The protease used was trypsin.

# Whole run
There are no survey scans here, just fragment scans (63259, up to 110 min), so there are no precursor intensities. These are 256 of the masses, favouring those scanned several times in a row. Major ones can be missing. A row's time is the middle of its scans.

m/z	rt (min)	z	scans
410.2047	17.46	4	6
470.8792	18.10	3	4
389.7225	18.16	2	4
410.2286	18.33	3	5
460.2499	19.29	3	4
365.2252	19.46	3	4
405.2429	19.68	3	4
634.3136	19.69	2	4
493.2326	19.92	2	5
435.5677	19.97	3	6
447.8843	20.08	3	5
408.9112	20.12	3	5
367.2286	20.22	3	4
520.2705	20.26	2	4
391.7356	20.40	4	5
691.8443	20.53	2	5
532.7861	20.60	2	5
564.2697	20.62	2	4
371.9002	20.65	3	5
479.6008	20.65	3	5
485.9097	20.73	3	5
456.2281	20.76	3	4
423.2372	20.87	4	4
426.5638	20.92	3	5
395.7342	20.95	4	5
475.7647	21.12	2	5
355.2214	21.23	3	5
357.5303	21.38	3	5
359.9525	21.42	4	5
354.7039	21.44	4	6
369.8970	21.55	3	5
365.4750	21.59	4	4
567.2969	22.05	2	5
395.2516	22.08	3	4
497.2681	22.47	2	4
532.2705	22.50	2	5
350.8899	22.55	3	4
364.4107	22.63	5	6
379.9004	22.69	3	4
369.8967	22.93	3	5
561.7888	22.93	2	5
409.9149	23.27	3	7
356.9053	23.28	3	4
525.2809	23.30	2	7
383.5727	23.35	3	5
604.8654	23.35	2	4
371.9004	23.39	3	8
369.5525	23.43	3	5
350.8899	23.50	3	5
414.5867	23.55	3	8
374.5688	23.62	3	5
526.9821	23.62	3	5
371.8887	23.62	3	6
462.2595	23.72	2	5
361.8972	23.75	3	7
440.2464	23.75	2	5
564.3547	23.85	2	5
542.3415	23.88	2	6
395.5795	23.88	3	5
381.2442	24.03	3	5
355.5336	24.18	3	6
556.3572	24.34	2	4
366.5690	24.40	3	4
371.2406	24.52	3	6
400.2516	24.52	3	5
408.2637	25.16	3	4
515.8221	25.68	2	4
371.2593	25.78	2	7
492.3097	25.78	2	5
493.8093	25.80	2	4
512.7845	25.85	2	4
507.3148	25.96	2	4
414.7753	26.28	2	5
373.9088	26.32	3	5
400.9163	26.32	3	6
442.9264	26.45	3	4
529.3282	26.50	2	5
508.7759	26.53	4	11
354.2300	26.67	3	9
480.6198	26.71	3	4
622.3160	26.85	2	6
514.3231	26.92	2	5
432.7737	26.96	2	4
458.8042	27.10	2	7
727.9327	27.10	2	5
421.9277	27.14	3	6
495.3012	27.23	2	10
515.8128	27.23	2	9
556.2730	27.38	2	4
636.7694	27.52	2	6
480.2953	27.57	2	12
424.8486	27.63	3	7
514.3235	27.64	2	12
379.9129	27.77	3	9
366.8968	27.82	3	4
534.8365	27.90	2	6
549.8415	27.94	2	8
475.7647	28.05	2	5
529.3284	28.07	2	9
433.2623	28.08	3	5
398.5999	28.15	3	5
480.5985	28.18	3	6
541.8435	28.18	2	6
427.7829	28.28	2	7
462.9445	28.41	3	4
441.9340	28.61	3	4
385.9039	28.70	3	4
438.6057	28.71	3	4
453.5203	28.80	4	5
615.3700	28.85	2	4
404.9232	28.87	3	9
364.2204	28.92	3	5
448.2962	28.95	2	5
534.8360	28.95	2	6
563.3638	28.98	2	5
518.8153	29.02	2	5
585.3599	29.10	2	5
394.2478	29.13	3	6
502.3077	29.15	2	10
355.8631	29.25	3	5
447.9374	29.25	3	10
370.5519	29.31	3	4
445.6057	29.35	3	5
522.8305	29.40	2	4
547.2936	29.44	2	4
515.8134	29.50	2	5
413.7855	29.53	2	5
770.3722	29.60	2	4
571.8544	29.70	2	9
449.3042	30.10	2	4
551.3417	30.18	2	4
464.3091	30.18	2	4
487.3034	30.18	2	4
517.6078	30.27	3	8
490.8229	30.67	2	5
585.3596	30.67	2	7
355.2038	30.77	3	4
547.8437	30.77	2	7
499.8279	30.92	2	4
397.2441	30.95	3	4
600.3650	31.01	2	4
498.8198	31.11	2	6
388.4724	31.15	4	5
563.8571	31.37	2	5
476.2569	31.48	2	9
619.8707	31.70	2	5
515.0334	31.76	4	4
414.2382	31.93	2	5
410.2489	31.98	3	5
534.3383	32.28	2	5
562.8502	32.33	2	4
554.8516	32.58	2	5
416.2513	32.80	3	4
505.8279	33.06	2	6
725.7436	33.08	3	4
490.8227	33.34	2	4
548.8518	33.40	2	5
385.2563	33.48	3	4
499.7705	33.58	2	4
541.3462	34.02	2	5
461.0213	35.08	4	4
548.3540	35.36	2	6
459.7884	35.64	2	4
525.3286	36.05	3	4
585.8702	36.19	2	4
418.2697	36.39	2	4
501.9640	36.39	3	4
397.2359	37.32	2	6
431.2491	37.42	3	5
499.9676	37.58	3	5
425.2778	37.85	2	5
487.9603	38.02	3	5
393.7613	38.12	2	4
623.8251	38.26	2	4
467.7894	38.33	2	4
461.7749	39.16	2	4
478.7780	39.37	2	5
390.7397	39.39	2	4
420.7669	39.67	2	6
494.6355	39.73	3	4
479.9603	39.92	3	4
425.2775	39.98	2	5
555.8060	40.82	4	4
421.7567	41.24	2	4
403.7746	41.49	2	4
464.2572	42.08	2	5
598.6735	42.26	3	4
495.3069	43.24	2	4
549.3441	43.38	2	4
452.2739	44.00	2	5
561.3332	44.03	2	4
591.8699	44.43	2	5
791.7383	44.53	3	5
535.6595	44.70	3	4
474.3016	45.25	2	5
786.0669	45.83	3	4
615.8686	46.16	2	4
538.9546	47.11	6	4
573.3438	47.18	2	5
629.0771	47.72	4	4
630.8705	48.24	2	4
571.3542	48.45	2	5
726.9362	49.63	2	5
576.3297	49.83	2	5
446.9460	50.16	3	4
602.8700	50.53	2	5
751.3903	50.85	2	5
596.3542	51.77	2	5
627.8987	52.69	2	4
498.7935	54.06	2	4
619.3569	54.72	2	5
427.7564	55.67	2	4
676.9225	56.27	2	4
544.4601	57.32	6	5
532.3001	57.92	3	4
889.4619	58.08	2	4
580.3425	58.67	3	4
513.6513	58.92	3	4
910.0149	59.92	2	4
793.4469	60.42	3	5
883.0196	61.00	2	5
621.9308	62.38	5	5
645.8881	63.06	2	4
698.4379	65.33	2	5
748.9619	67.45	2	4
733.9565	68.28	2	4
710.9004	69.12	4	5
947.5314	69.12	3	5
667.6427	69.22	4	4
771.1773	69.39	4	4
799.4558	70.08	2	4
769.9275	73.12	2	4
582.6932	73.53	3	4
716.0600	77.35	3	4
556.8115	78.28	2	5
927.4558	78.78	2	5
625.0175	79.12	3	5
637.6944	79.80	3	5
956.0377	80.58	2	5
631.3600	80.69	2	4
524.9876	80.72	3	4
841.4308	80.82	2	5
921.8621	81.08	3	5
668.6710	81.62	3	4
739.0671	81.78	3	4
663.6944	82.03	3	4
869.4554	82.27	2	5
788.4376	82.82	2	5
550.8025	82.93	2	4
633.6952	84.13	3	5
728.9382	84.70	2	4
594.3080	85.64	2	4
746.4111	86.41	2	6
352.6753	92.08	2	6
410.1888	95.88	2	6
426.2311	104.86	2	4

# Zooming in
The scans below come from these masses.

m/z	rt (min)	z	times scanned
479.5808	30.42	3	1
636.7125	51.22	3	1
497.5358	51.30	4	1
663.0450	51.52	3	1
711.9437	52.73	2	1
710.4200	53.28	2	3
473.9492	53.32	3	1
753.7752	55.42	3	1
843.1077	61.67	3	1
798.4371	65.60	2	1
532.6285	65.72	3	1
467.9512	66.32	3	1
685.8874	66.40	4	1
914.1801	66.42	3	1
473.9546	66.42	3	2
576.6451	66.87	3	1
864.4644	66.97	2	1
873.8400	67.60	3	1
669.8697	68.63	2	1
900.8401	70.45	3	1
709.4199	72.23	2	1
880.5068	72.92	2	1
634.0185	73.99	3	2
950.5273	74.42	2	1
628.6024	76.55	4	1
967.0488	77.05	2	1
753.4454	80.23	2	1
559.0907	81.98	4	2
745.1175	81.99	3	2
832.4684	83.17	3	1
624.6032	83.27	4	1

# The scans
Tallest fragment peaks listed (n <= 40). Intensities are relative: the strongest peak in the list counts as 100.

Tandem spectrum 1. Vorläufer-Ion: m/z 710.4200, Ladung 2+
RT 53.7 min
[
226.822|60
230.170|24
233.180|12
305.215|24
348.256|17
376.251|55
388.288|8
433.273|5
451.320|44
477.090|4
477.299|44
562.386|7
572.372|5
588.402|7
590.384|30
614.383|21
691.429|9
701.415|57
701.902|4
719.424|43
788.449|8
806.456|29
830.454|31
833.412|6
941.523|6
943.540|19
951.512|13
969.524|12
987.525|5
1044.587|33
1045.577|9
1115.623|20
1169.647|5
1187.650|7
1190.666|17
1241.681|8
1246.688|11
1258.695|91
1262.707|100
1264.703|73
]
Labelled peaks: 451.320 (y1 +K[+304.2071]); 614.383 (y2 +Y); 701.415 (y3 +S); 830.454 (y4 +E); 943.540 (y5 +I); 1044.587 (y6 +T); 376.251 (b1 +[+304.2071]-A); 477.299 (b2 +T); 590.384 (b3 +I); 719.424 (b4 +E); 806.456 (b5 +S); 969.524 (b6 +Y); 572.372 (b3-H2O); 788.449 (b5-H2O); 951.512 (b6-H2O); 348.256 (a1); 562.386 (a3); 691.429 (a4); 941.523 (a6); 701.902 (precursor-NH3 2+); 305.215 (cleaved tag)
Call: [+304.2071]-ATIESYK[+304.2071]
Posterior probability: 0.99
Not ruled out: nothing close

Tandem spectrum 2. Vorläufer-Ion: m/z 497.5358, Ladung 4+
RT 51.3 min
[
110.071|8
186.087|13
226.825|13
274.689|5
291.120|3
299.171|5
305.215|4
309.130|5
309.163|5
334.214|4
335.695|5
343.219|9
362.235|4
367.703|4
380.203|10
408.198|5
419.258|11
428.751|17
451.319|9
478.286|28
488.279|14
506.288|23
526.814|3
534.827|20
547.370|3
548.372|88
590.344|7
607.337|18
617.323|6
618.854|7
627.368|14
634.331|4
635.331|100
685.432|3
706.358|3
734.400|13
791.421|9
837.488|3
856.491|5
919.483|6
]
Labelled peaks: 451.319 (y1 +K[+304.2071]); 548.372 (y2 +P); 274.689 (y2 2+); 685.432 (y3 +H); 343.219 (y3 2+); 856.491 (y5 +GN); 428.751 (y5 2+); 478.286 (y6 2+ +V); 534.827 (y7 2+ +L); 627.368 (y9 2+ +GQ); 362.235 (b1 +[+304.2071]-G); 419.258 (b2 +G); 506.288 (b3 +S); 635.331 (b4 +E); 734.400 (b5 +V); 791.421 (b6 +G); 919.483 (b7 +Q); 590.344 (y8-NH3 2+); 618.854 (y9-NH3 2+); 488.279 (b3-H2O); 617.323 (b4-H2O); 607.337 (a4); 186.087 (int. GQ); 299.171 (int. GQL); 309.130 (int. GNH); 408.198 (int. VGNH); 110.071 (imm. H); 305.215 (cleaved tag)
Call: [+304.2071]-GGSEVGQLVGNHPK[+304.2071]
Posterior probability: 0.99
Not ruled out: nothing close

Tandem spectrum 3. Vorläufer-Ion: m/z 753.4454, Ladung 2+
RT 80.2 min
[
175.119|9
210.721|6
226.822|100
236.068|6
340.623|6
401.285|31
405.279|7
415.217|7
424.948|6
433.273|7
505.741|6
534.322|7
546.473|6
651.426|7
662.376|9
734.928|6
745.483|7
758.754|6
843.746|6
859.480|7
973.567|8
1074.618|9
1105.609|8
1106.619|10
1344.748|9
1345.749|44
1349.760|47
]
Labelled peaks: 175.119 (y1 +R); 401.285 (y3 +LL); 859.480 (y7); 433.273 (b1 +[+304.2071]-Q); 534.322 (b2 +T); 1105.609 (b7); 973.567 (b6-NH3); 405.279 (a1); 1106.619 (b7 iso1)
Call: [+304.2071]-QTLETLDLLR
Posterior probability: 0.98
Not ruled out: nothing close

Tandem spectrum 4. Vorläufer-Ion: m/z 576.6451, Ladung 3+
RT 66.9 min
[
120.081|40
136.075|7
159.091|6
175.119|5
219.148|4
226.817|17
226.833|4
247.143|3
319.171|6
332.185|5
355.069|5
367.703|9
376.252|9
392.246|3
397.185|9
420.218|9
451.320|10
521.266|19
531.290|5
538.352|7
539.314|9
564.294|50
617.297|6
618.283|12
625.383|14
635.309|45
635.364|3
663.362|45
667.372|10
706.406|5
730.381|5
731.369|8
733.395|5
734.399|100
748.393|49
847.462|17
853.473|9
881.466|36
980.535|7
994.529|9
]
Labelled peaks: 175.119 (y1 +R); 319.171 (y3 +SG); 420.218 (y4 +T); 521.266 (y5 +T); 635.309 (y6 +N); 748.393 (y7 +I); 847.462 (y8 +V); 994.529 (y9 +F); 392.246 (b1 +[+304.2071]-S); 564.294 (b3 +GD); 663.362 (b4 +V); 734.399 (b5 +A); 881.466 (b6 +F); 980.535 (b7 +V); 617.297 (y6-H2O); 618.283 (y6-NH3); 730.381 (y7-H2O); 731.369 (y7-NH3); 635.364 (a4); 706.406 (a5); 853.473 (a6); 219.148 (int. FV-CO); 247.143 (int. FV); 120.081 (imm. F)
Call: [+304.2071]-SGDVAFVINTTSGR
Posterior probability: 0.99
Not ruled out: nothing close

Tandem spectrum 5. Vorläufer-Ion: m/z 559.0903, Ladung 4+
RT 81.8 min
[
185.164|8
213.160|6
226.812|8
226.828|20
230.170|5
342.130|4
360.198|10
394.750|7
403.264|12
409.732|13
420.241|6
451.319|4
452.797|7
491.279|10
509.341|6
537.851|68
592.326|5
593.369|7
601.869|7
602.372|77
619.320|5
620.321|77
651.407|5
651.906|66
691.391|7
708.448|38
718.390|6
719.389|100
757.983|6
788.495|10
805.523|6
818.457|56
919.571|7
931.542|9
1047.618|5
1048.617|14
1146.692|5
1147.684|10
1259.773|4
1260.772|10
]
Labelled peaks: 451.319 (y1 +K[+304.2071]); 805.523 (y4 +PTR); 403.264 (y4 2+); 452.797 (y5 2+ +V); 509.341 (y6 2+ +L); 537.851 (y7 2+ +G); 602.372 (y8 2+ +E); 651.906 (y9 2+ +V); 708.448 (y10 2+ +L); 757.983 (y11 2+ +V); 420.241 (b1 +[+304.2071]-D); 491.279 (b2 +A); 620.321 (b3 +E); 719.389 (b4 +V); 818.457 (b5 +V); 931.542 (b6 +L); 788.495 (y4-NH3); 394.750 (y4-NH3 2+); 593.369 (y8-H2O 2+); 592.326 (a3); 691.391 (a4); 185.164 (int. VL-CO); 213.160 (int. VL)
Call: [+304.2071]-DAEVVLVEGLVPTRK[+304.2071]
Posterior probability: 0.99
Not ruled out: nothing close

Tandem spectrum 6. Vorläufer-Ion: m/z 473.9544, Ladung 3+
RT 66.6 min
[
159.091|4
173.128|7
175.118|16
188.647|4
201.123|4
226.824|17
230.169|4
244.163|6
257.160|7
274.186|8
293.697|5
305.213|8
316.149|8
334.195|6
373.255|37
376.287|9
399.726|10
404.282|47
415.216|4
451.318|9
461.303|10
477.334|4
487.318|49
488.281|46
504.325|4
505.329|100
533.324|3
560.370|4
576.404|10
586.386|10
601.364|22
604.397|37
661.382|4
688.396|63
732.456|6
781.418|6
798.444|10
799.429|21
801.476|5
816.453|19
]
Labelled peaks: 175.118 (y1 +R); 274.186 (y2 +V); 373.255 (y3 +V); 488.281 (y4 +D); 601.364 (y5 +L); 688.396 (y6 +S); 816.453 (y7 +Q); 404.282 (b1 +[+304.2071]-V); 505.329 (b2 +T); 604.397 (b3 +V); 732.456 (b4 +Q); 257.160 (y2-NH3); 798.444 (y7-H2O); 799.429 (y7-NH3); 399.726 (y7-H2O 2+); 487.318 (b2-H2O); 586.386 (b3-H2O); 801.476 (b5-H2O); 376.287 (a1); 477.334 (a2); 576.404 (a3); 173.128 (int. TV-CO); 201.123 (int. TV); 316.149 (int. SLD); 415.216 (int. SLDV); 305.213 (cleaved tag)
Call: [+304.2071]-VTVQSLDVVR
Posterior probability: 0.99
Not ruled out: nothing close

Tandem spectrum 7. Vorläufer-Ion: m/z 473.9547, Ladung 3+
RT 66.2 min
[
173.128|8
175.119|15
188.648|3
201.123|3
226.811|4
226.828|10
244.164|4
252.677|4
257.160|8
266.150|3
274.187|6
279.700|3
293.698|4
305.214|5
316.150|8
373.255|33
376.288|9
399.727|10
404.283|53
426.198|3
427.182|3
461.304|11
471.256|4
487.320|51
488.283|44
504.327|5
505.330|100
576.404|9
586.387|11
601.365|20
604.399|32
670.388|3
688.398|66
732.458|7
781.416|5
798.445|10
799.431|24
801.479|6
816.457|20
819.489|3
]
Same precursor as scan 6 and at about the same time. Recurring here: that scan's b4, y1, y2, y3, y4, y5, y6 and y7.
Labelled peaks: 175.119 (y1 +R); 274.187 (y2 +V); 373.255 (y3 +V); 488.283 (y4 +D); 601.365 (y5 +L); 688.398 (y6 +S); 816.457 (y7 +Q); 404.283 (b1 +[+304.2071]-V); 505.330 (b2 +T); 604.399 (b3 +V); 732.458 (b4 +Q); 819.489 (b5 +S); 257.160 (y2-NH3); 471.256 (y4-NH3); 670.388 (y6-H2O); 798.445 (y7-H2O); 799.431 (y7-NH3); 399.727 (y7-H2O 2+); 487.320 (b2-H2O); 586.387 (b3-H2O); 801.479 (b5-H2O); 376.288 (a1); 576.404 (a3); 173.128 (int. TV-CO); 201.123 (int. TV); 316.150 (int. SLD); 305.214 (cleaved tag)
Call: [+304.2071]-VTVQSLDVVR
Posterior probability: 0.99
Not ruled out: nothing close

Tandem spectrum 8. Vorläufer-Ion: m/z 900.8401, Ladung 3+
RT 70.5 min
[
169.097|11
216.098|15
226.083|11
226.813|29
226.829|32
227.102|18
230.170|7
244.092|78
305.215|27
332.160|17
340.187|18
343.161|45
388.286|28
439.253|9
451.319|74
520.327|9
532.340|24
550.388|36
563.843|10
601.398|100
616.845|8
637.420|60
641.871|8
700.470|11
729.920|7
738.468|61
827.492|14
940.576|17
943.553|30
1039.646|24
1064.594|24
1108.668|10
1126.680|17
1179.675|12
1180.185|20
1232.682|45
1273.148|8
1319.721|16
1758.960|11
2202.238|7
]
Labelled peaks: 451.319 (y1 +K[+304.2071]); 550.388 (y2 +V); 637.420 (y3 +S); 738.468 (y4 +T); 1064.594 (y6 +YY); 1232.682 (y8 +PA); 616.845 (y8 2+); 1319.721 (y9 +S); 1179.675 (y16 2+); 244.092 (b2 +NE); 343.161 (b3 +V); 943.553 (b6 +PAK[+304.2071]); 641.871 (b9 2+ +PEL); 226.083 (b2-H2O); 216.098 (a2); 169.097 (int. PA); 227.102 (int. PE); 332.160 (int. PAY); 340.187 (int. PEL); 439.253 (int. PELV); 601.398 (int. PAK[+304.2071]); 700.470 (int. VPAK[+304.2071]); 827.492 (int. PAK[+304.2071]PE); 940.576 (int. PAK[+304.2071]PEL); 305.215 (cleaved tag); 1180.185 (y16 2+ iso1)
Call: NEVPAK[+304.2071]PELVSPAYYTSVK[+304.2071]
Posterior probability: 0.99
Not ruled out: nothing close

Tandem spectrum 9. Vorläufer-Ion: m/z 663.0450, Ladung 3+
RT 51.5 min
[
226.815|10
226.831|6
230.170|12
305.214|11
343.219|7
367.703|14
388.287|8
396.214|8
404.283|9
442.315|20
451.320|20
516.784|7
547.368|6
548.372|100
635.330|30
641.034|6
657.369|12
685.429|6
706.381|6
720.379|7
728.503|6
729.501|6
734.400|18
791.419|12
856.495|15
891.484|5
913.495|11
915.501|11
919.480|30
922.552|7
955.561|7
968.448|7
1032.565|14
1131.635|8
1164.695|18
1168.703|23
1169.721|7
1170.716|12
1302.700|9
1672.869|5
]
The same neutral mass as scan 2, at another charge and at about the same time. Recurring here: that scan's b5, b6, b7, y1, y2, y3, y3 2+ and y5.
Labelled peaks: 451.320 (y1 +K[+304.2071]); 548.372 (y2 +P); 685.429 (y3 +H); 343.219 (y3 2+); 856.495 (y5 +GN); 955.561 (y6 +V); 635.330 (b4); 734.400 (b5 +V); 791.419 (b6 +G); 919.480 (b7 +Q); 1032.565 (b8 +L); 1131.635 (b9 +V); 1302.700 (b11 +GN); 720.379 (b12 2+ +H); 891.484 (a7); 657.369 (precursor-NH3 3+); 305.214 (cleaved tag)
Call: [+304.2071]-GGSEVGQLVGNHPK[+304.2071]
Posterior probability: 0.99
Not ruled out: nothing close

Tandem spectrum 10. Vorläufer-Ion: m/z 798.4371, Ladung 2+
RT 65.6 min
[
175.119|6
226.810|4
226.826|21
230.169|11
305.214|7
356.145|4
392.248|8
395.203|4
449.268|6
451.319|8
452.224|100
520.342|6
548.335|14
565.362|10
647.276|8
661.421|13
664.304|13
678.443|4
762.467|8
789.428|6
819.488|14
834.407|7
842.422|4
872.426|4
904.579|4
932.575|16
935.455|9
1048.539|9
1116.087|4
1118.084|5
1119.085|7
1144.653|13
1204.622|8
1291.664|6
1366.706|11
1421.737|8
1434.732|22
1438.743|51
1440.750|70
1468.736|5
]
Labelled peaks: 175.119 (y1 +R); 395.203 (y3 +YG); 452.224 (y4 +G); 664.304 (y6 +PD); 834.407 (y8 +GL); 935.455 (y9 +T); 1048.539 (y10 +L); 1204.622 (y12 +GV); 392.248 (b1 +[+304.2071]-S); 449.268 (b2 +G); 548.335 (b3 +V); 661.421 (b4 +L); 762.467 (b5 +T); 819.488 (b6 +G); 932.575 (b7 +L); 1144.653 (b9 +PD); 647.276 (y6-NH3); 520.342 (a3); 904.579 (a7); 789.428 (precursor-H2O 2+); 305.214 (cleaved tag)
Call: [+304.2071]-SGVLTGLPDGYGR
Posterior probability: 0.99
Not ruled out: nothing close

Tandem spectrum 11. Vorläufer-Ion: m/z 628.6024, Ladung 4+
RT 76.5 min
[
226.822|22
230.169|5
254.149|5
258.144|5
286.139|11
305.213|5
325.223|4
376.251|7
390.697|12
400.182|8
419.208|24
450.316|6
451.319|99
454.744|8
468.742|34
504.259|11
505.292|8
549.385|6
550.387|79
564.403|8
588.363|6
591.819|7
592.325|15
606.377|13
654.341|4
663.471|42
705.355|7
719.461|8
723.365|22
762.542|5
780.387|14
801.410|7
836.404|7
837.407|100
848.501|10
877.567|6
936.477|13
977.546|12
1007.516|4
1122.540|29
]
Labelled peaks: 451.319 (y1 +K[+304.2071]); 564.403 (y2 +I); 591.819 (y8 2+); 606.377 (b3 +[+304.2071]-LTS); 719.461 (b4 +I); 848.501 (b5 +E); 977.546 (b6 +E); 588.363 (b3-H2O); 254.149 (int. PVG); 305.213 (cleaved tag)
Call: [+304.2071]-LTSIEEPVGVPSATDM[+15.9949]IK[+304.2071]
Posterior probability: 0.90
Not ruled out: nothing close
Probable co-eluting peptide: [+304.2071]-AESMGGVADVLVK[+304.2071], 3+, precursor 628.70. Ions: 505.292 (b2); 550.387 (y2); 592.325 (b3); 663.471 (y3); 723.365 (b4); 762.542 (y4); 780.387 (b5); 837.407 (b6); 877.567 (y5); 936.477 (b7); 1007.516 (b8); 1122.540 (b9)

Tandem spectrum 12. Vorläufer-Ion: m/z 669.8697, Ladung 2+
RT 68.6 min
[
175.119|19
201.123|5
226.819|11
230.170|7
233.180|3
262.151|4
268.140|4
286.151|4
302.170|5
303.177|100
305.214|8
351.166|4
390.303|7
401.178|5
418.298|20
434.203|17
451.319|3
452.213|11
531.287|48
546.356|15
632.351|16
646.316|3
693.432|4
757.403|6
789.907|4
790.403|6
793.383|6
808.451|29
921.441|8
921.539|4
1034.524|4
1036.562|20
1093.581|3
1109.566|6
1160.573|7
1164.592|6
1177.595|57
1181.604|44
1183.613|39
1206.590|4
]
Labelled peaks: 175.119 (y1 +R); 303.177 (y3 +GA); 531.287 (y5 +ID); 646.316 (y6 +D); 793.383 (y7 +F); 921.441 (y8 +Q); 418.298 (b1 +[+304.2071]-L); 546.356 (b2 +Q); 808.451 (b4 +FD); 921.539 (b5 +I); 1036.562 (b6 +D); 1093.581 (b7 +G); 286.151 (y3-NH3); 401.178 (y4-NH3); 390.303 (a1); 305.214 (cleaved tag)
Call: [+304.2071]-LQFDIDGAR
Posterior probability: 0.99
Not ruled out: nothing close

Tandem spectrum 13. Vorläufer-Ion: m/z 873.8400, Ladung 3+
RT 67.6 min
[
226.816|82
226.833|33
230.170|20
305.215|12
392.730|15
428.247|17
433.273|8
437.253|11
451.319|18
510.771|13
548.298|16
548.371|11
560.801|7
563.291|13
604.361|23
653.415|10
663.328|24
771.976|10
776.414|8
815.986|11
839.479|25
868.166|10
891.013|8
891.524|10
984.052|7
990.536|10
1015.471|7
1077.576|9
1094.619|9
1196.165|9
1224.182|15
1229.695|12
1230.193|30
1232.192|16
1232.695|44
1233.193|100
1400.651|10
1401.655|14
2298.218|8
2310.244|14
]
Labelled peaks: 451.319 (y1 +K[+304.2071]); 653.415 (y3 +TT); 839.479 (y5 +GE); 771.976 (y9 2+); 433.273 (b1 +[+304.2071]-Q); 548.298 (b2 +D); 663.328 (b3 +D); 776.414 (b4 +L); 990.536 (b6 +TI); 1077.576 (b7 +S); 891.013 (b11 2+); 984.052 (b13 2+ +GE); 868.166 (precursor-NH3 3+); 305.215 (cleaved tag)
Call: [+304.2071]-QDDLTISSLAK[+304.2071]GETTK[+304.2071]
Posterior probability: 0.99
Not ruled out: nothing close

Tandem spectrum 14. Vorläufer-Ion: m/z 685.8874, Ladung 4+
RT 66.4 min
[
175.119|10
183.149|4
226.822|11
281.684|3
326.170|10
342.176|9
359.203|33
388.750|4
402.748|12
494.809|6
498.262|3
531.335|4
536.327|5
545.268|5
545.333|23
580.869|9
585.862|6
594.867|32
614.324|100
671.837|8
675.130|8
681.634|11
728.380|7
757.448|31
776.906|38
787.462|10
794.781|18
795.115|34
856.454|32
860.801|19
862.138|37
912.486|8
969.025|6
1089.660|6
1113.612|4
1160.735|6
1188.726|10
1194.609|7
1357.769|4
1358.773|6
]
Labelled peaks: 175.119 (y1 +R); 359.203 (y3 +PS); 545.268 (y5 +GE); 856.454 (y8 +PTL); 614.324 (y12 2+); 671.837 (y13 2+ +D); 728.380 (y14 2+ +L); 776.906 (y15 2+ +P); 912.486 (y18 2+ +ATV); 969.025 (y19 2+ +I); 281.684 (b2 2+ +[+304.2071]-TR); 402.748 (b4 2+ +LE); 494.809 (b6 2+ +IA); 1089.660 (b7 +T); 545.333 (b7 2+); 1188.726 (b8 +V); 594.867 (b8 2+); 757.448 (b11 2+ +PLD); 794.781 (b20 3+); 342.176 (y3-NH3); 498.262 (y9-NH3 2+); 787.462 (b4-NH3); 536.327 (b7-H2O 2+); 585.862 (b8-H2O 2+); 1160.735 (a8); 681.634 (precursor-NH3 4+); 326.170 (int. PLD); 795.115 (b20 3+ iso1)
Call: [+304.2071]-TRLEIATVPLDSGARPTLGEPSR
Posterior probability: 0.99
Not ruled out: nothing close

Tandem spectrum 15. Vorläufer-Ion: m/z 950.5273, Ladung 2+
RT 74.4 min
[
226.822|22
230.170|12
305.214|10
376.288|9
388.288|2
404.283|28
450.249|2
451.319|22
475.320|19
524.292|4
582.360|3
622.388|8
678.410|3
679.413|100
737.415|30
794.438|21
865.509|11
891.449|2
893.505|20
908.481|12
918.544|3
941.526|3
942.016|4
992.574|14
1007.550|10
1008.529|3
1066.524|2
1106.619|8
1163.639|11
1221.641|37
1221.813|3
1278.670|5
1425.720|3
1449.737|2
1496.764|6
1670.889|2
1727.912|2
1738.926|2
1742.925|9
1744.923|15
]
Labelled peaks: 451.319 (y1 +K[+304.2071]); 582.360 (y2 +M); 679.413 (y3 +P); 908.481 (y5 +ND); 1007.550 (y6 +V); 1163.639 (y8 +GV); 1278.670 (y9 +D); 1496.764 (y11 +AF); 404.283 (b1 +[+304.2071]-V); 475.320 (b2 +A); 622.388 (b3 +F); 737.415 (b4 +D); 794.438 (b5 +G); 893.505 (b6 +V); 992.574 (b7 +V); 1106.619 (b8 +N); 1221.641 (b9 +D); 1449.737 (b11 +PM); 891.449 (y5-NH3); 376.288 (a1); 865.509 (a6); 941.526 (precursor-H2O 2+); 942.016 (precursor-NH3 2+); 305.214 (cleaved tag)
Call: [+304.2071]-VAFDGVVNDPMK[+304.2071]
Posterior probability: 0.99
Not ruled out: nothing close

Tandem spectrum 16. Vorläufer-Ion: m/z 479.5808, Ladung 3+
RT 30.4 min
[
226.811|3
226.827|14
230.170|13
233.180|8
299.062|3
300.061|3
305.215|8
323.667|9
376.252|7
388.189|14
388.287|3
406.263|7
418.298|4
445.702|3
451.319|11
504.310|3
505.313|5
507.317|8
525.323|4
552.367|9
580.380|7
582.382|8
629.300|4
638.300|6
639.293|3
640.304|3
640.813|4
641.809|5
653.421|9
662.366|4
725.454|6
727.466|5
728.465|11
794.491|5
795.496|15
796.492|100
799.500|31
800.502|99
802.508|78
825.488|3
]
Labelled peaks: 323.667 (y5 2+); 388.189 (y6 2+ +E); 445.702 (y7 2+ +D); 418.298 (b1 +[+304.2071]-I); 662.366 (b3 +ED); 629.300 (y5-NH3); 305.215 (cleaved tag)
Call: [+304.2071]-IEDEGERER
Posterior probability: 0.90
Not ruled out: nothing close

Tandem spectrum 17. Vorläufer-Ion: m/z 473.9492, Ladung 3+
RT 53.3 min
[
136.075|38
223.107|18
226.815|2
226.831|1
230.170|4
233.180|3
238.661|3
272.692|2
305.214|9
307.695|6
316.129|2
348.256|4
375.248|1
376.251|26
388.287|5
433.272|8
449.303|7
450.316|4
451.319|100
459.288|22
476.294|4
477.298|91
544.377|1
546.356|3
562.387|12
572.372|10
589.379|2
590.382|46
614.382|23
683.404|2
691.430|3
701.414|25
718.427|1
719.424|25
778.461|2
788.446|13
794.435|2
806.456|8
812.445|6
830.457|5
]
Same neutral mass as scan 1, at another charge and at about the same time. Recurring here: scan 1's b2, b3, b4, b5, y1, y2, y3 and y4.
Labelled peaks: 451.319 (y1 +K[+304.2071]); 614.382 (y2 +Y); 307.695 (y2 2+); 701.414 (y3 +S); 830.457 (y4 +E); 376.251 (b1 +[+304.2071]-A); 477.298 (b2 +T); 590.382 (b3 +I); 719.424 (b4 +E); 806.456 (b5 +S); 683.404 (y3-H2O); 812.445 (y4-H2O); 459.288 (b2-H2O); 572.372 (b3-H2O); 788.446 (b5-H2O); 348.256 (a1); 449.303 (a2); 562.387 (a3); 691.430 (a4); 778.461 (a5); 136.075 (imm. Y); 305.214 (cleaved tag)
Call: [+304.2071]-ATIESYK[+304.2071]
Posterior probability: 0.98
Not ruled out: nothing close

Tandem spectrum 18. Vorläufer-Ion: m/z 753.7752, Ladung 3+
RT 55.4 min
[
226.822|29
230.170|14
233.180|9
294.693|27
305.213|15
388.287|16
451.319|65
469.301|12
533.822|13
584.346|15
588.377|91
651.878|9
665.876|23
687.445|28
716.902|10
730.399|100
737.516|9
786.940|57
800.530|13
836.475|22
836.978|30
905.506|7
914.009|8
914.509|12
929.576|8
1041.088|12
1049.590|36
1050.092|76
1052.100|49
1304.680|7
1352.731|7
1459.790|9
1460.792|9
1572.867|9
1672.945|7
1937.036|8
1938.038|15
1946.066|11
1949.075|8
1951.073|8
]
Labelled peaks: 451.319 (y1 +K[+304.2071]); 588.377 (y2 +H); 294.693 (y2 2+); 687.445 (y3 +V); 800.530 (y4 +L); 929.576 (y5 +E); 737.516 (b1 +[+304.2071]-K[+304.2071]); 469.301 (b3 2+ +AE); 533.822 (b4 2+ +E); 584.346 (b5 2+ +T); 665.876 (b6 2+ +Y); 1459.790 (b7 +E); 730.399 (b7 2+); 1572.867 (b8 +L); 786.940 (b8 2+); 836.475 (b9 2+ +V); 305.213 (cleaved tag); 836.978 (b9 2+ iso1); 1460.792 (b7 iso1)
Call: [+304.2071]-K[+304.2071]AEETYELVHK[+304.2071]
Posterior probability: 0.99
Not ruled out: nothing close

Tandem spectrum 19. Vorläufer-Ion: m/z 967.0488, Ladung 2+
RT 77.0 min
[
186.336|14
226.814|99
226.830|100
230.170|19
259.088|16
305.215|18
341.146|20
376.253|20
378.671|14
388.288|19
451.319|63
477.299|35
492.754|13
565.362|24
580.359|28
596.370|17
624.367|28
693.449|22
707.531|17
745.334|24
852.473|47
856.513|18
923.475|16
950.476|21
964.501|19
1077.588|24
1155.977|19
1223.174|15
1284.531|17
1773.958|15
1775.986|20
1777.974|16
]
Labelled peaks: 451.319 (y1 +K[+304.2071]); 580.359 (y2 +E); 693.449 (y3 +I); 856.513 (y4 +Y); 376.253 (b1 +[+304.2071]-A); 477.299 (b2 +T); 624.367 (b3 +F); 964.501 (b6 +PEN); 1077.588 (b7 +I); 596.370 (a3); 341.146 (int. PEN); 305.215 (cleaved tag)
Call: [+304.2071]-ATFPENIYIEK[+304.2071]
Posterior probability: 0.99
Not ruled out: nothing close

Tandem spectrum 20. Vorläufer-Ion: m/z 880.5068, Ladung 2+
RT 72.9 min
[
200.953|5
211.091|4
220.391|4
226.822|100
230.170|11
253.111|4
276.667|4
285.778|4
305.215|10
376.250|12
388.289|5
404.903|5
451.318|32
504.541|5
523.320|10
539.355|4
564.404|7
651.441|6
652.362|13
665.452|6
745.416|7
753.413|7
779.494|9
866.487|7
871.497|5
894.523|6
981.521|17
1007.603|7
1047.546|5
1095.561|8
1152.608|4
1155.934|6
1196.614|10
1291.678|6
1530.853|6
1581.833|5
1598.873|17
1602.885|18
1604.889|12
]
Labelled peaks: 451.318 (y1 +K[+304.2071]); 564.404 (y2 +I); 665.452 (y3 +T); 779.494 (y4 +N); 894.523 (y5 +N[+0.9840]); 1007.603 (y6 +L); 376.250 (b1 +[+304.2071]-A); 523.320 (b2 +F); 652.362 (b3 +E); 753.413 (b4 +T); 866.487 (b5 +L); 981.521 (b6 +N[+0.9840]); 1095.561 (b7 +N); 1196.614 (b8 +T); 1291.678 (b9-H2O); 871.497 (precursor-H2O 2+); 305.215 (cleaved tag)
Call: [+304.2071]-AFETLN[+0.9840]NTIK[+304.2071]
Posterior probability: 0.99
Not ruled out: nothing close

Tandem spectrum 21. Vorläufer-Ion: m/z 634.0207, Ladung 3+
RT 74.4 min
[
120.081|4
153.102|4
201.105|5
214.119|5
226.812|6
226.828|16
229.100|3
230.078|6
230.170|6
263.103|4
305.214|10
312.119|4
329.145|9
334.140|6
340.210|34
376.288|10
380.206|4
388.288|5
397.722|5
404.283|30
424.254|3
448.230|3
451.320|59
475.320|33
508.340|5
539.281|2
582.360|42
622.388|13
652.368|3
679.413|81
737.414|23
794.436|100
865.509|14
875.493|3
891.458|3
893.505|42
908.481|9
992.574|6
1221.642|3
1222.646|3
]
The same neutral mass as scan 15, at another charge and at about the same time. Recurring here: scan 15's b5, b6, b7, b9, y1, y2, y3 and y5.
Labelled peaks: 451.320 (y1 +K[+304.2071]); 582.360 (y2 +M); 679.413 (y3 +P); 340.210 (y3 2+); 397.722 (y4 2+ +D); 908.481 (y5 +N); 404.283 (b1 +[+304.2071]-V); 475.320 (b2 +A); 622.388 (b3 +F); 737.414 (b4 +D); 794.436 (b5 +G); 893.505 (b6 +V); 992.574 (b7 +V); 1221.642 (b9 +ND); 891.458 (y5-NH3); 875.493 (b6-H2O); 376.288 (a1); 865.509 (a6); 201.105 (int. PM-CO); 214.119 (int. VN); 229.100 (int. PM); 230.078 (int. ND); 263.103 (int. FD); 329.145 (int. VND); 334.140 (int. AFD); 120.081 (imm. F); 305.214 (cleaved tag); 1222.646 (b9 iso1)
Call: [+304.2071]-VAFDGVVNDPMK[+304.2071]
Posterior probability: 0.99
Not ruled out: nothing close

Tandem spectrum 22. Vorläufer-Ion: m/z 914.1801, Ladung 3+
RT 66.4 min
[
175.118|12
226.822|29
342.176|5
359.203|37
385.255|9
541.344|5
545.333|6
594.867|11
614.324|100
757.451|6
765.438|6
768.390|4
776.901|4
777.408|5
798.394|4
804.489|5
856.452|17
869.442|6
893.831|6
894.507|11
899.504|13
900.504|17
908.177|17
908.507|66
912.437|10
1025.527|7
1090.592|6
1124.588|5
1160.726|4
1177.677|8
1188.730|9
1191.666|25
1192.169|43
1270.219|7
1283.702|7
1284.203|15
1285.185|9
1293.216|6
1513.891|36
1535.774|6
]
Same neutral mass as scan 14, at another charge and at about the same time. Shared peaks include that scan's b8, b8 2+, b11 2+, y1, y3, y8, y12 2+ and y15 2+.
Labelled peaks: 175.118 (y1 +R); 359.203 (y3 +PS); 856.452 (y8); 614.324 (y12 2+); 776.901 (y15 2+ +PLD); 804.489 (b4); 545.333 (b7 2+ +IAT); 1188.730 (b8 +V); 594.867 (b8 2+); 1513.891 (b11 +PLD); 757.451 (b11 2+); 1191.666 (b20 2+); 1283.702 (b22 2+ +PS); 342.176 (y3-NH3); 1535.774 (y15-NH3); 768.390 (y15-NH3 2+); 1160.726 (a8); 908.177 (precursor-H2O 3+); 908.507 (precursor-NH3 3+); 777.408 (y15 2+ iso1); 1192.169 (b20 2+ iso1); 1284.203 (b22 2+ iso1)
Call: [+304.2071]-TRLEIATVPLDSGARPTLGEPSR
Posterior probability: 0.90
Not ruled out: nothing close

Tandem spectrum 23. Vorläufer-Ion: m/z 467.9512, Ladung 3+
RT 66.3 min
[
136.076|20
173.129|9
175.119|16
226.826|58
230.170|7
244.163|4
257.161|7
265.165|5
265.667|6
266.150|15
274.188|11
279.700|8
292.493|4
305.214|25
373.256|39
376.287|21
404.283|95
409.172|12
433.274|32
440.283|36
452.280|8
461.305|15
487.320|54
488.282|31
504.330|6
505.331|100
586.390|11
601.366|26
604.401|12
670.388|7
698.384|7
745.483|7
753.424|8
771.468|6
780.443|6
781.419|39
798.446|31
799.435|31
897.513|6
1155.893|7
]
Against scan 6, the neutral mass is about 18.01 Da lighter. The peaks in common include scan 6's b1, b2, b3, y1, y2, y3, y4 and y5. Shifted by that mass: that scan's y6 to 670.388, y7 to 798.446.
Labelled peaks: 175.119 (y1 +R); 274.188 (y2 +V); 373.256 (y3 +V); 488.282 (y4 +D); 601.366 (y5 +L); 670.388 (y6 +S[-18.0106]); 798.446 (y7 +Q); 897.513 (y8 +V); 404.283 (b1 +[+304.2071]-V); 505.331 (b2 +T); 604.401 (b3 +V); 257.161 (y2-NH3); 780.443 (y7-H2O); 781.419 (y7-NH3); 487.320 (b2-H2O); 586.390 (b3-H2O); 376.287 (a1); 305.214 (cleaved tag)
Call: [+304.2071]-VTVQS[-18.0106]LDVVR
Posterior probability: 0.90
Not ruled out: nothing close

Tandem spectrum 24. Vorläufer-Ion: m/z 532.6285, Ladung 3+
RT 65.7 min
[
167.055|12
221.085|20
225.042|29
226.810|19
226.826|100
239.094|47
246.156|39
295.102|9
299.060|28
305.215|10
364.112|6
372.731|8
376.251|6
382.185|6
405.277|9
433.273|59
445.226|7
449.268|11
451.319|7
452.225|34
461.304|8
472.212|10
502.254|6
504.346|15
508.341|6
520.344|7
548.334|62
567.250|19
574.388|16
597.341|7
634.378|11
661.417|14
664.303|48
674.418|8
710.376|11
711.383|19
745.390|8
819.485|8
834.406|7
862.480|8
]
The same neutral mass as scan 10, at another charge and at about the same time. The peaks in common include that scan's b2, b3, b4, b6, y4, y6 and y8.
Labelled peaks: 452.225 (y4); 567.250 (y5 +D); 664.303 (y6 +P); 834.406 (y8 +GL); 449.268 (b2 +[+304.2071]-SG); 548.334 (b3 +V); 661.417 (b4 +L); 819.485 (b6 +TG); 520.344 (a3); 305.215 (cleaved tag)
Call: [+304.2071]-SGVLTGLPDGYGR
Posterior probability: 0.99
Not ruled out: nothing close

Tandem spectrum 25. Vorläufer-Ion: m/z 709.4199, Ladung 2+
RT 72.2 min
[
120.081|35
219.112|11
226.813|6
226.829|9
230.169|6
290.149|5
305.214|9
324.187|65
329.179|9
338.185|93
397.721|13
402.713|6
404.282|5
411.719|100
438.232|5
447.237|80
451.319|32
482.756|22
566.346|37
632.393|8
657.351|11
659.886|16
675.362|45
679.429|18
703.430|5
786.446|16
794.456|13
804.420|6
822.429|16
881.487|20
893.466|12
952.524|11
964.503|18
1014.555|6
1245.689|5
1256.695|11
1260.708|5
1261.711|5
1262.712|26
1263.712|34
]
Labelled peaks: 786.446 (y7); 1014.555 (y9 +ID); 404.282 (b1 +[+304.2071]-V); 632.393 (b3 +ID); 703.430 (b4 +A); 305.214 (cleaved tag)
Call: [+304.2071]-VIDALRAEQV
Posterior probability: 0.90
Not ruled out: nothing close

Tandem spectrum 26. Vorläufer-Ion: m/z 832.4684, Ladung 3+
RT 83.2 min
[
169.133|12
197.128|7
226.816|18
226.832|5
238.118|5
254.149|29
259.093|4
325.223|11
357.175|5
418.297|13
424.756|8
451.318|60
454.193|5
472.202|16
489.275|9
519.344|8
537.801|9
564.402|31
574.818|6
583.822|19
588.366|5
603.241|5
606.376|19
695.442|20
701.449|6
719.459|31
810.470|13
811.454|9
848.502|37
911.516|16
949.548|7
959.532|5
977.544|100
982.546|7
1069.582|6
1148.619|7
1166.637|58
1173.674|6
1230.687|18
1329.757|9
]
Against scan 11, the neutral mass is about 16.00 Da lighter. The peaks in common include scan 11's b3, b4, b5, b6, y1 and y2. Moved by the same mass, divided by the ion's charge: that scan's y8 2+ to 583.822.
Labelled peaks: 451.318 (y1 +K[+304.2071]); 564.402 (y2 +I); 695.442 (y3 +M); 810.470 (y4 +D); 911.516 (y5 +T); 982.546 (y6 +A); 1069.582 (y7 +S); 1166.637 (y8 +P); 583.822 (y8 2+); 418.297 (b1 +[+304.2071]-L); 519.344 (b2 +T); 606.376 (b3 +S); 719.459 (b4 +I); 848.502 (b5 +E); 977.544 (b6 +E); 1173.674 (b8 +PV); 1230.687 (b9 +G); 1329.757 (b10 +V); 1148.619 (y8-H2O); 574.818 (y8-H2O 2+); 588.366 (b3-H2O); 701.449 (b4-H2O); 959.532 (b6-H2O); 949.548 (a6); 169.133 (int. PV-CO); 197.128 (int. PV); 254.149 (int. PVG); 259.093 (int. EE); 357.175 (int. PSAT); 472.202 (int. PSATD); 603.241 (int. PSATDM)
Call: [+304.2071]-LTSIEEPVGVPSATDMIK[+304.2071]
Posterior probability: 0.99
Not ruled out: nothing close

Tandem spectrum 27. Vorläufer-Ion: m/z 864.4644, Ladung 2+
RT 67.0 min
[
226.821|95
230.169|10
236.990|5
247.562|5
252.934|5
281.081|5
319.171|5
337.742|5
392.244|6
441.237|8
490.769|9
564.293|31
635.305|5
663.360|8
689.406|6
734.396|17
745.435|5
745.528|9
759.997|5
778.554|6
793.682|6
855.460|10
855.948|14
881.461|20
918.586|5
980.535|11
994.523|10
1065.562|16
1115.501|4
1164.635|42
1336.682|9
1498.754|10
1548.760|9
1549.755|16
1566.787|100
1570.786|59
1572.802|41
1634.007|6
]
The same neutral mass as scan 4, in a different charge state and at about the same time. The peaks in common include scan 4's b3, b4, b5, b6, b7, y3, y6 and y9.
Labelled peaks: 319.171 (y3 +SGR); 635.305 (y6 +NTT); 994.523 (y9 +FVI); 1065.562 (y10 +A); 1164.635 (y11 +V); 1336.682 (y13 +GD); 392.244 (b1 +[+304.2071]-S); 564.293 (b3 +GD); 663.360 (b4 +V); 734.396 (b5 +A); 881.461 (b6 +F); 980.535 (b7 +V); 855.460 (precursor-H2O 2+); 855.948 (precursor-NH3 2+)
Call: [+304.2071]-SGDVAFVINTTSGR
Posterior probability: 0.99
Not ruled out: nothing close

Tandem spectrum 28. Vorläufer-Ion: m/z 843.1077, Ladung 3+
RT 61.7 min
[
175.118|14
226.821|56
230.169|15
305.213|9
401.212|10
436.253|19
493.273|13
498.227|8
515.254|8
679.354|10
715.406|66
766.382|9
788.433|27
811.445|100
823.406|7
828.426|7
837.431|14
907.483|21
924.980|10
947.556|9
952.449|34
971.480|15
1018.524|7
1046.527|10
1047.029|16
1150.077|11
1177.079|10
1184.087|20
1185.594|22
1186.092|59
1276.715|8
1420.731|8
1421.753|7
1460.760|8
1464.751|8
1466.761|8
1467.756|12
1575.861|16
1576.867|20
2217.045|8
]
Labelled peaks: 175.118 (y1 +R); 401.212 (y3 +PE); 515.254 (y4 +N); 947.556 (y5 +K[+304.2071]); 1276.715 (y8 +SEL); 1575.861 (y11 +PTT); 788.433 (y11 2+); 924.980 (y14 2+ +SGE); 1046.527 (y16 2+ +GW); 436.253 (b1 +[+304.2071]-M); 493.273 (b2 +G); 679.354 (b3 +W); 766.382 (b4 +S); 823.406 (b5 +G); 952.449 (b6 +E); 498.227 (y4-NH3); 837.431 (precursor-NH3 3+); 305.213 (cleaved tag); 1047.029 (y16 2+ iso1); 1576.867 (y11 iso1)
Call: [+304.2071]-MGWSGEPTTSELK[+304.2071]NPER
Posterior probability: 0.99
Not ruled out: nothing close

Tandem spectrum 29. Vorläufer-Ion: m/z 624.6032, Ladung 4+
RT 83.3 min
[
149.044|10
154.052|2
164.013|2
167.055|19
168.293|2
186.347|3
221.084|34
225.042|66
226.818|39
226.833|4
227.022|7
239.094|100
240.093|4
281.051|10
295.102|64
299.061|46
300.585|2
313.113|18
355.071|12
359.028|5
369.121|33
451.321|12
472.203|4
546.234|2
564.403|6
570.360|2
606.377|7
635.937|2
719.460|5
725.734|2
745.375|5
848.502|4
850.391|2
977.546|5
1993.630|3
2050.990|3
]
The same neutral mass as scan 26, at another charge and at about the same time. Shared peaks include that scan's b3, b4, b5, b6, y1 and y2.
Labelled peaks: 451.321 (y1 +K[+304.2071]); 564.403 (y2 +I); 606.377 (b3 +[+304.2071]-LTS); 719.460 (b4 +I); 848.502 (b5 +E); 977.546 (b6 +E)
Call: [+304.2071]-LTSIEEPVGVPSATDMIK[+304.2071]
Posterior probability: 0.90
Not ruled out: nothing close

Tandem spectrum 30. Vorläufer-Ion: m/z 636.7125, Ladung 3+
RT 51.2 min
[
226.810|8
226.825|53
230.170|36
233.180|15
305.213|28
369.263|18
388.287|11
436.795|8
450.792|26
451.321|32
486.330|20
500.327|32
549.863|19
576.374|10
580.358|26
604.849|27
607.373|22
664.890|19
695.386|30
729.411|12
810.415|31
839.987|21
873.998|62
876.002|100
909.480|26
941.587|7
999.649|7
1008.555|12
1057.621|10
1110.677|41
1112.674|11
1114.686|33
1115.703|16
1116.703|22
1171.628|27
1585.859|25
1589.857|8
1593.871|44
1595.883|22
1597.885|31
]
Labelled peaks: 451.321 (y1 +K[+304.2071]); 580.358 (y2 +E); 695.386 (y3 +D); 810.415 (y4 +D); 909.480 (y5 +V); 1008.555 (y6 +V); 1171.628 (y7 +Y); 369.263 (b1 2+ +[+304.2071]-K[+304.2071]); 450.792 (b2 2+ +Y); 999.649 (b3 +V); 500.327 (b3 2+); 549.863 (b4 2+ +V); 607.373 (b5 2+ +D); 664.890 (b6 2+ +D); 729.411 (b7 2+ +E); 305.213 (cleaved tag)
Call: [+304.2071]-K[+304.2071]YVVDDEK[+304.2071]
Posterior probability: 0.99
Not ruled out: nothing close

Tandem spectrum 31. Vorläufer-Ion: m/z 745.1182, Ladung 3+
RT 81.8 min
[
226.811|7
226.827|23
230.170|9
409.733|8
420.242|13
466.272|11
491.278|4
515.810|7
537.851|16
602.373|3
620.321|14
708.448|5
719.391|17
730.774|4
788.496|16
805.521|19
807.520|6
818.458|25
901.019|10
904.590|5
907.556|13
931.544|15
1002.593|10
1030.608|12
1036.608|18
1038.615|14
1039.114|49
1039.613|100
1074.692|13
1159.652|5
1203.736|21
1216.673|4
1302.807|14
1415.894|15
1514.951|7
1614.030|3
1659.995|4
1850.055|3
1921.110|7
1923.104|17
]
The same neutral mass as scan 5, at another charge and at about the same time. Recurring here: scan 5's b3, b4, b5, b6, y4, y7 2+, y8 2+ and y10 2+.
Labelled peaks: 805.521 (y4); 904.590 (y5 +V); 1074.692 (y7 +GL); 537.851 (y7 2+); 1203.736 (y8 +E); 602.373 (y8 2+); 1302.807 (y9 +V); 1415.894 (y10 +L); 708.448 (y10 2+); 1514.951 (y11 +V); 1614.030 (y12 +V); 807.520 (y12 2+); 907.556 (y14 2+ +AE); 420.242 (b1 +[+304.2071]-D); 491.278 (b2 +A); 620.321 (b3 +E); 719.391 (b4 +V); 818.458 (b5 +V); 931.544 (b6 +L); 1030.608 (b7 +V); 1159.652 (b8 +E); 1216.673 (b9 +G); 788.496 (y4-NH3)
Call: [+304.2071]-DAEVVLVEGLVPTRK[+304.2071]
Posterior probability: 0.99
Not ruled out: nothing close

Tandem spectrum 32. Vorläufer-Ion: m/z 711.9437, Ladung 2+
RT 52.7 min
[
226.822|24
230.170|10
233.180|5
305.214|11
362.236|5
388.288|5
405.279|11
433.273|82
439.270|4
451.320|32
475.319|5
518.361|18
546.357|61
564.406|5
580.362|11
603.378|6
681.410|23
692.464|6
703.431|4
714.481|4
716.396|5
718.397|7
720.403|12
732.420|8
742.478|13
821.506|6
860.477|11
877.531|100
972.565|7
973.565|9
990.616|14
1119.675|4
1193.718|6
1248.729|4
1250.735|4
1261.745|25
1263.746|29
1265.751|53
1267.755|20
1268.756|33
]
Labelled peaks: 451.320 (y1 +K[+304.2071]); 580.362 (y2 +E); 681.410 (y3 +T); 877.531 (y5 +PV); 439.270 (y5 2+); 990.616 (y6 +I); 433.273 (b1 +[+304.2071]-Q); 546.357 (b2 +I); 742.478 (b4 +PV); 972.565 (b6 +TE); 405.279 (a1); 518.361 (a2); 714.481 (a4); 703.431 (precursor-NH3 2+); 305.214 (cleaved tag)
Call: [+304.2071]-QIPVTEK[+304.2071]
Posterior probability: 0.98
Not ruled out: nothing close

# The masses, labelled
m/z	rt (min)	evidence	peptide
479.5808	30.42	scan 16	[+304.2071]-IEDEGERER
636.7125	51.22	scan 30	[+304.2071]-K[+304.2071]YVVDDEK[+304.2071]
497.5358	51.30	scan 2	[+304.2071]-GGSEVGQLVGNHPK[+304.2071]
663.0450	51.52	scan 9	[+304.2071]-GGSEVGQLVGNHPK[+304.2071]
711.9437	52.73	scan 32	[+304.2071]-QIPVTEK[+304.2071]
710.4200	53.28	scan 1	[+304.2071]-ATIESYK[+304.2071]
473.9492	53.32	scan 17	[+304.2071]-ATIESYK[+304.2071]
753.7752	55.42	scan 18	[+304.2071]-K[+304.2071]AEETYELVHK[+304.2071]
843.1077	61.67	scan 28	[+304.2071]-MGWSGEPTTSELK[+304.2071]NPER
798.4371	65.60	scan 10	[+304.2071]-SGVLTGLPDGYGR
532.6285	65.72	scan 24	[+304.2071]-SGVLTGLPDGYGR
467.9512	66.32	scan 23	[+304.2071]-VTVQS[-18.0106]LDVVR
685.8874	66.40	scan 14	[+304.2071]-TRLEIATVPLDSGARPTLGEPSR
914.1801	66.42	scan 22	[+304.2071]-TRLEIATVPLDSGARPTLGEPSR
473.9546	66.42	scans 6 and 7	[+304.2071]-VTVQSLDVVR
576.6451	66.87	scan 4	[+304.2071]-SGDVAFVINTTSGR
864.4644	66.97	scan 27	[+304.2071]-SGDVAFVINTTSGR
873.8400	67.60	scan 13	[+304.2071]-QDDLTISSLAK[+304.2071]GETTK[+304.2071]
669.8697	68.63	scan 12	[+304.2071]-LQFDIDGAR
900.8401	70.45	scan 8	NEVPAK[+304.2071]PELVSPAYYTSVK[+304.2071]
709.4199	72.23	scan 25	[+304.2071]-VIDALRAEQV
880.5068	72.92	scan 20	[+304.2071]-AFETLN[+0.9840]NTIK[+304.2071]
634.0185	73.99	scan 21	[+304.2071]-VAFDGVVNDPMK[+304.2071]
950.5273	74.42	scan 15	[+304.2071]-VAFDGVVNDPMK[+304.2071]
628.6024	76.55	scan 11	[+304.2071]-LTSIEEPVGVPSATDM[+15.9949]IK[+304.2071]
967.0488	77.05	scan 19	[+304.2071]-ATFPENIYIEK[+304.2071]
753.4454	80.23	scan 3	[+304.2071]-QTLETLDLLR
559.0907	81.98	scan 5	[+304.2071]-DAEVVLVEGLVPTRK[+304.2071]
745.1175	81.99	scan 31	[+304.2071]-DAEVVLVEGLVPTRK[+304.2071]
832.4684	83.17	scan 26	[+304.2071]-LTSIEEPVGVPSATDMIK[+304.2071]
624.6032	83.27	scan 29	[+304.2071]-LTSIEEPVGVPSATDMIK[+304.2071]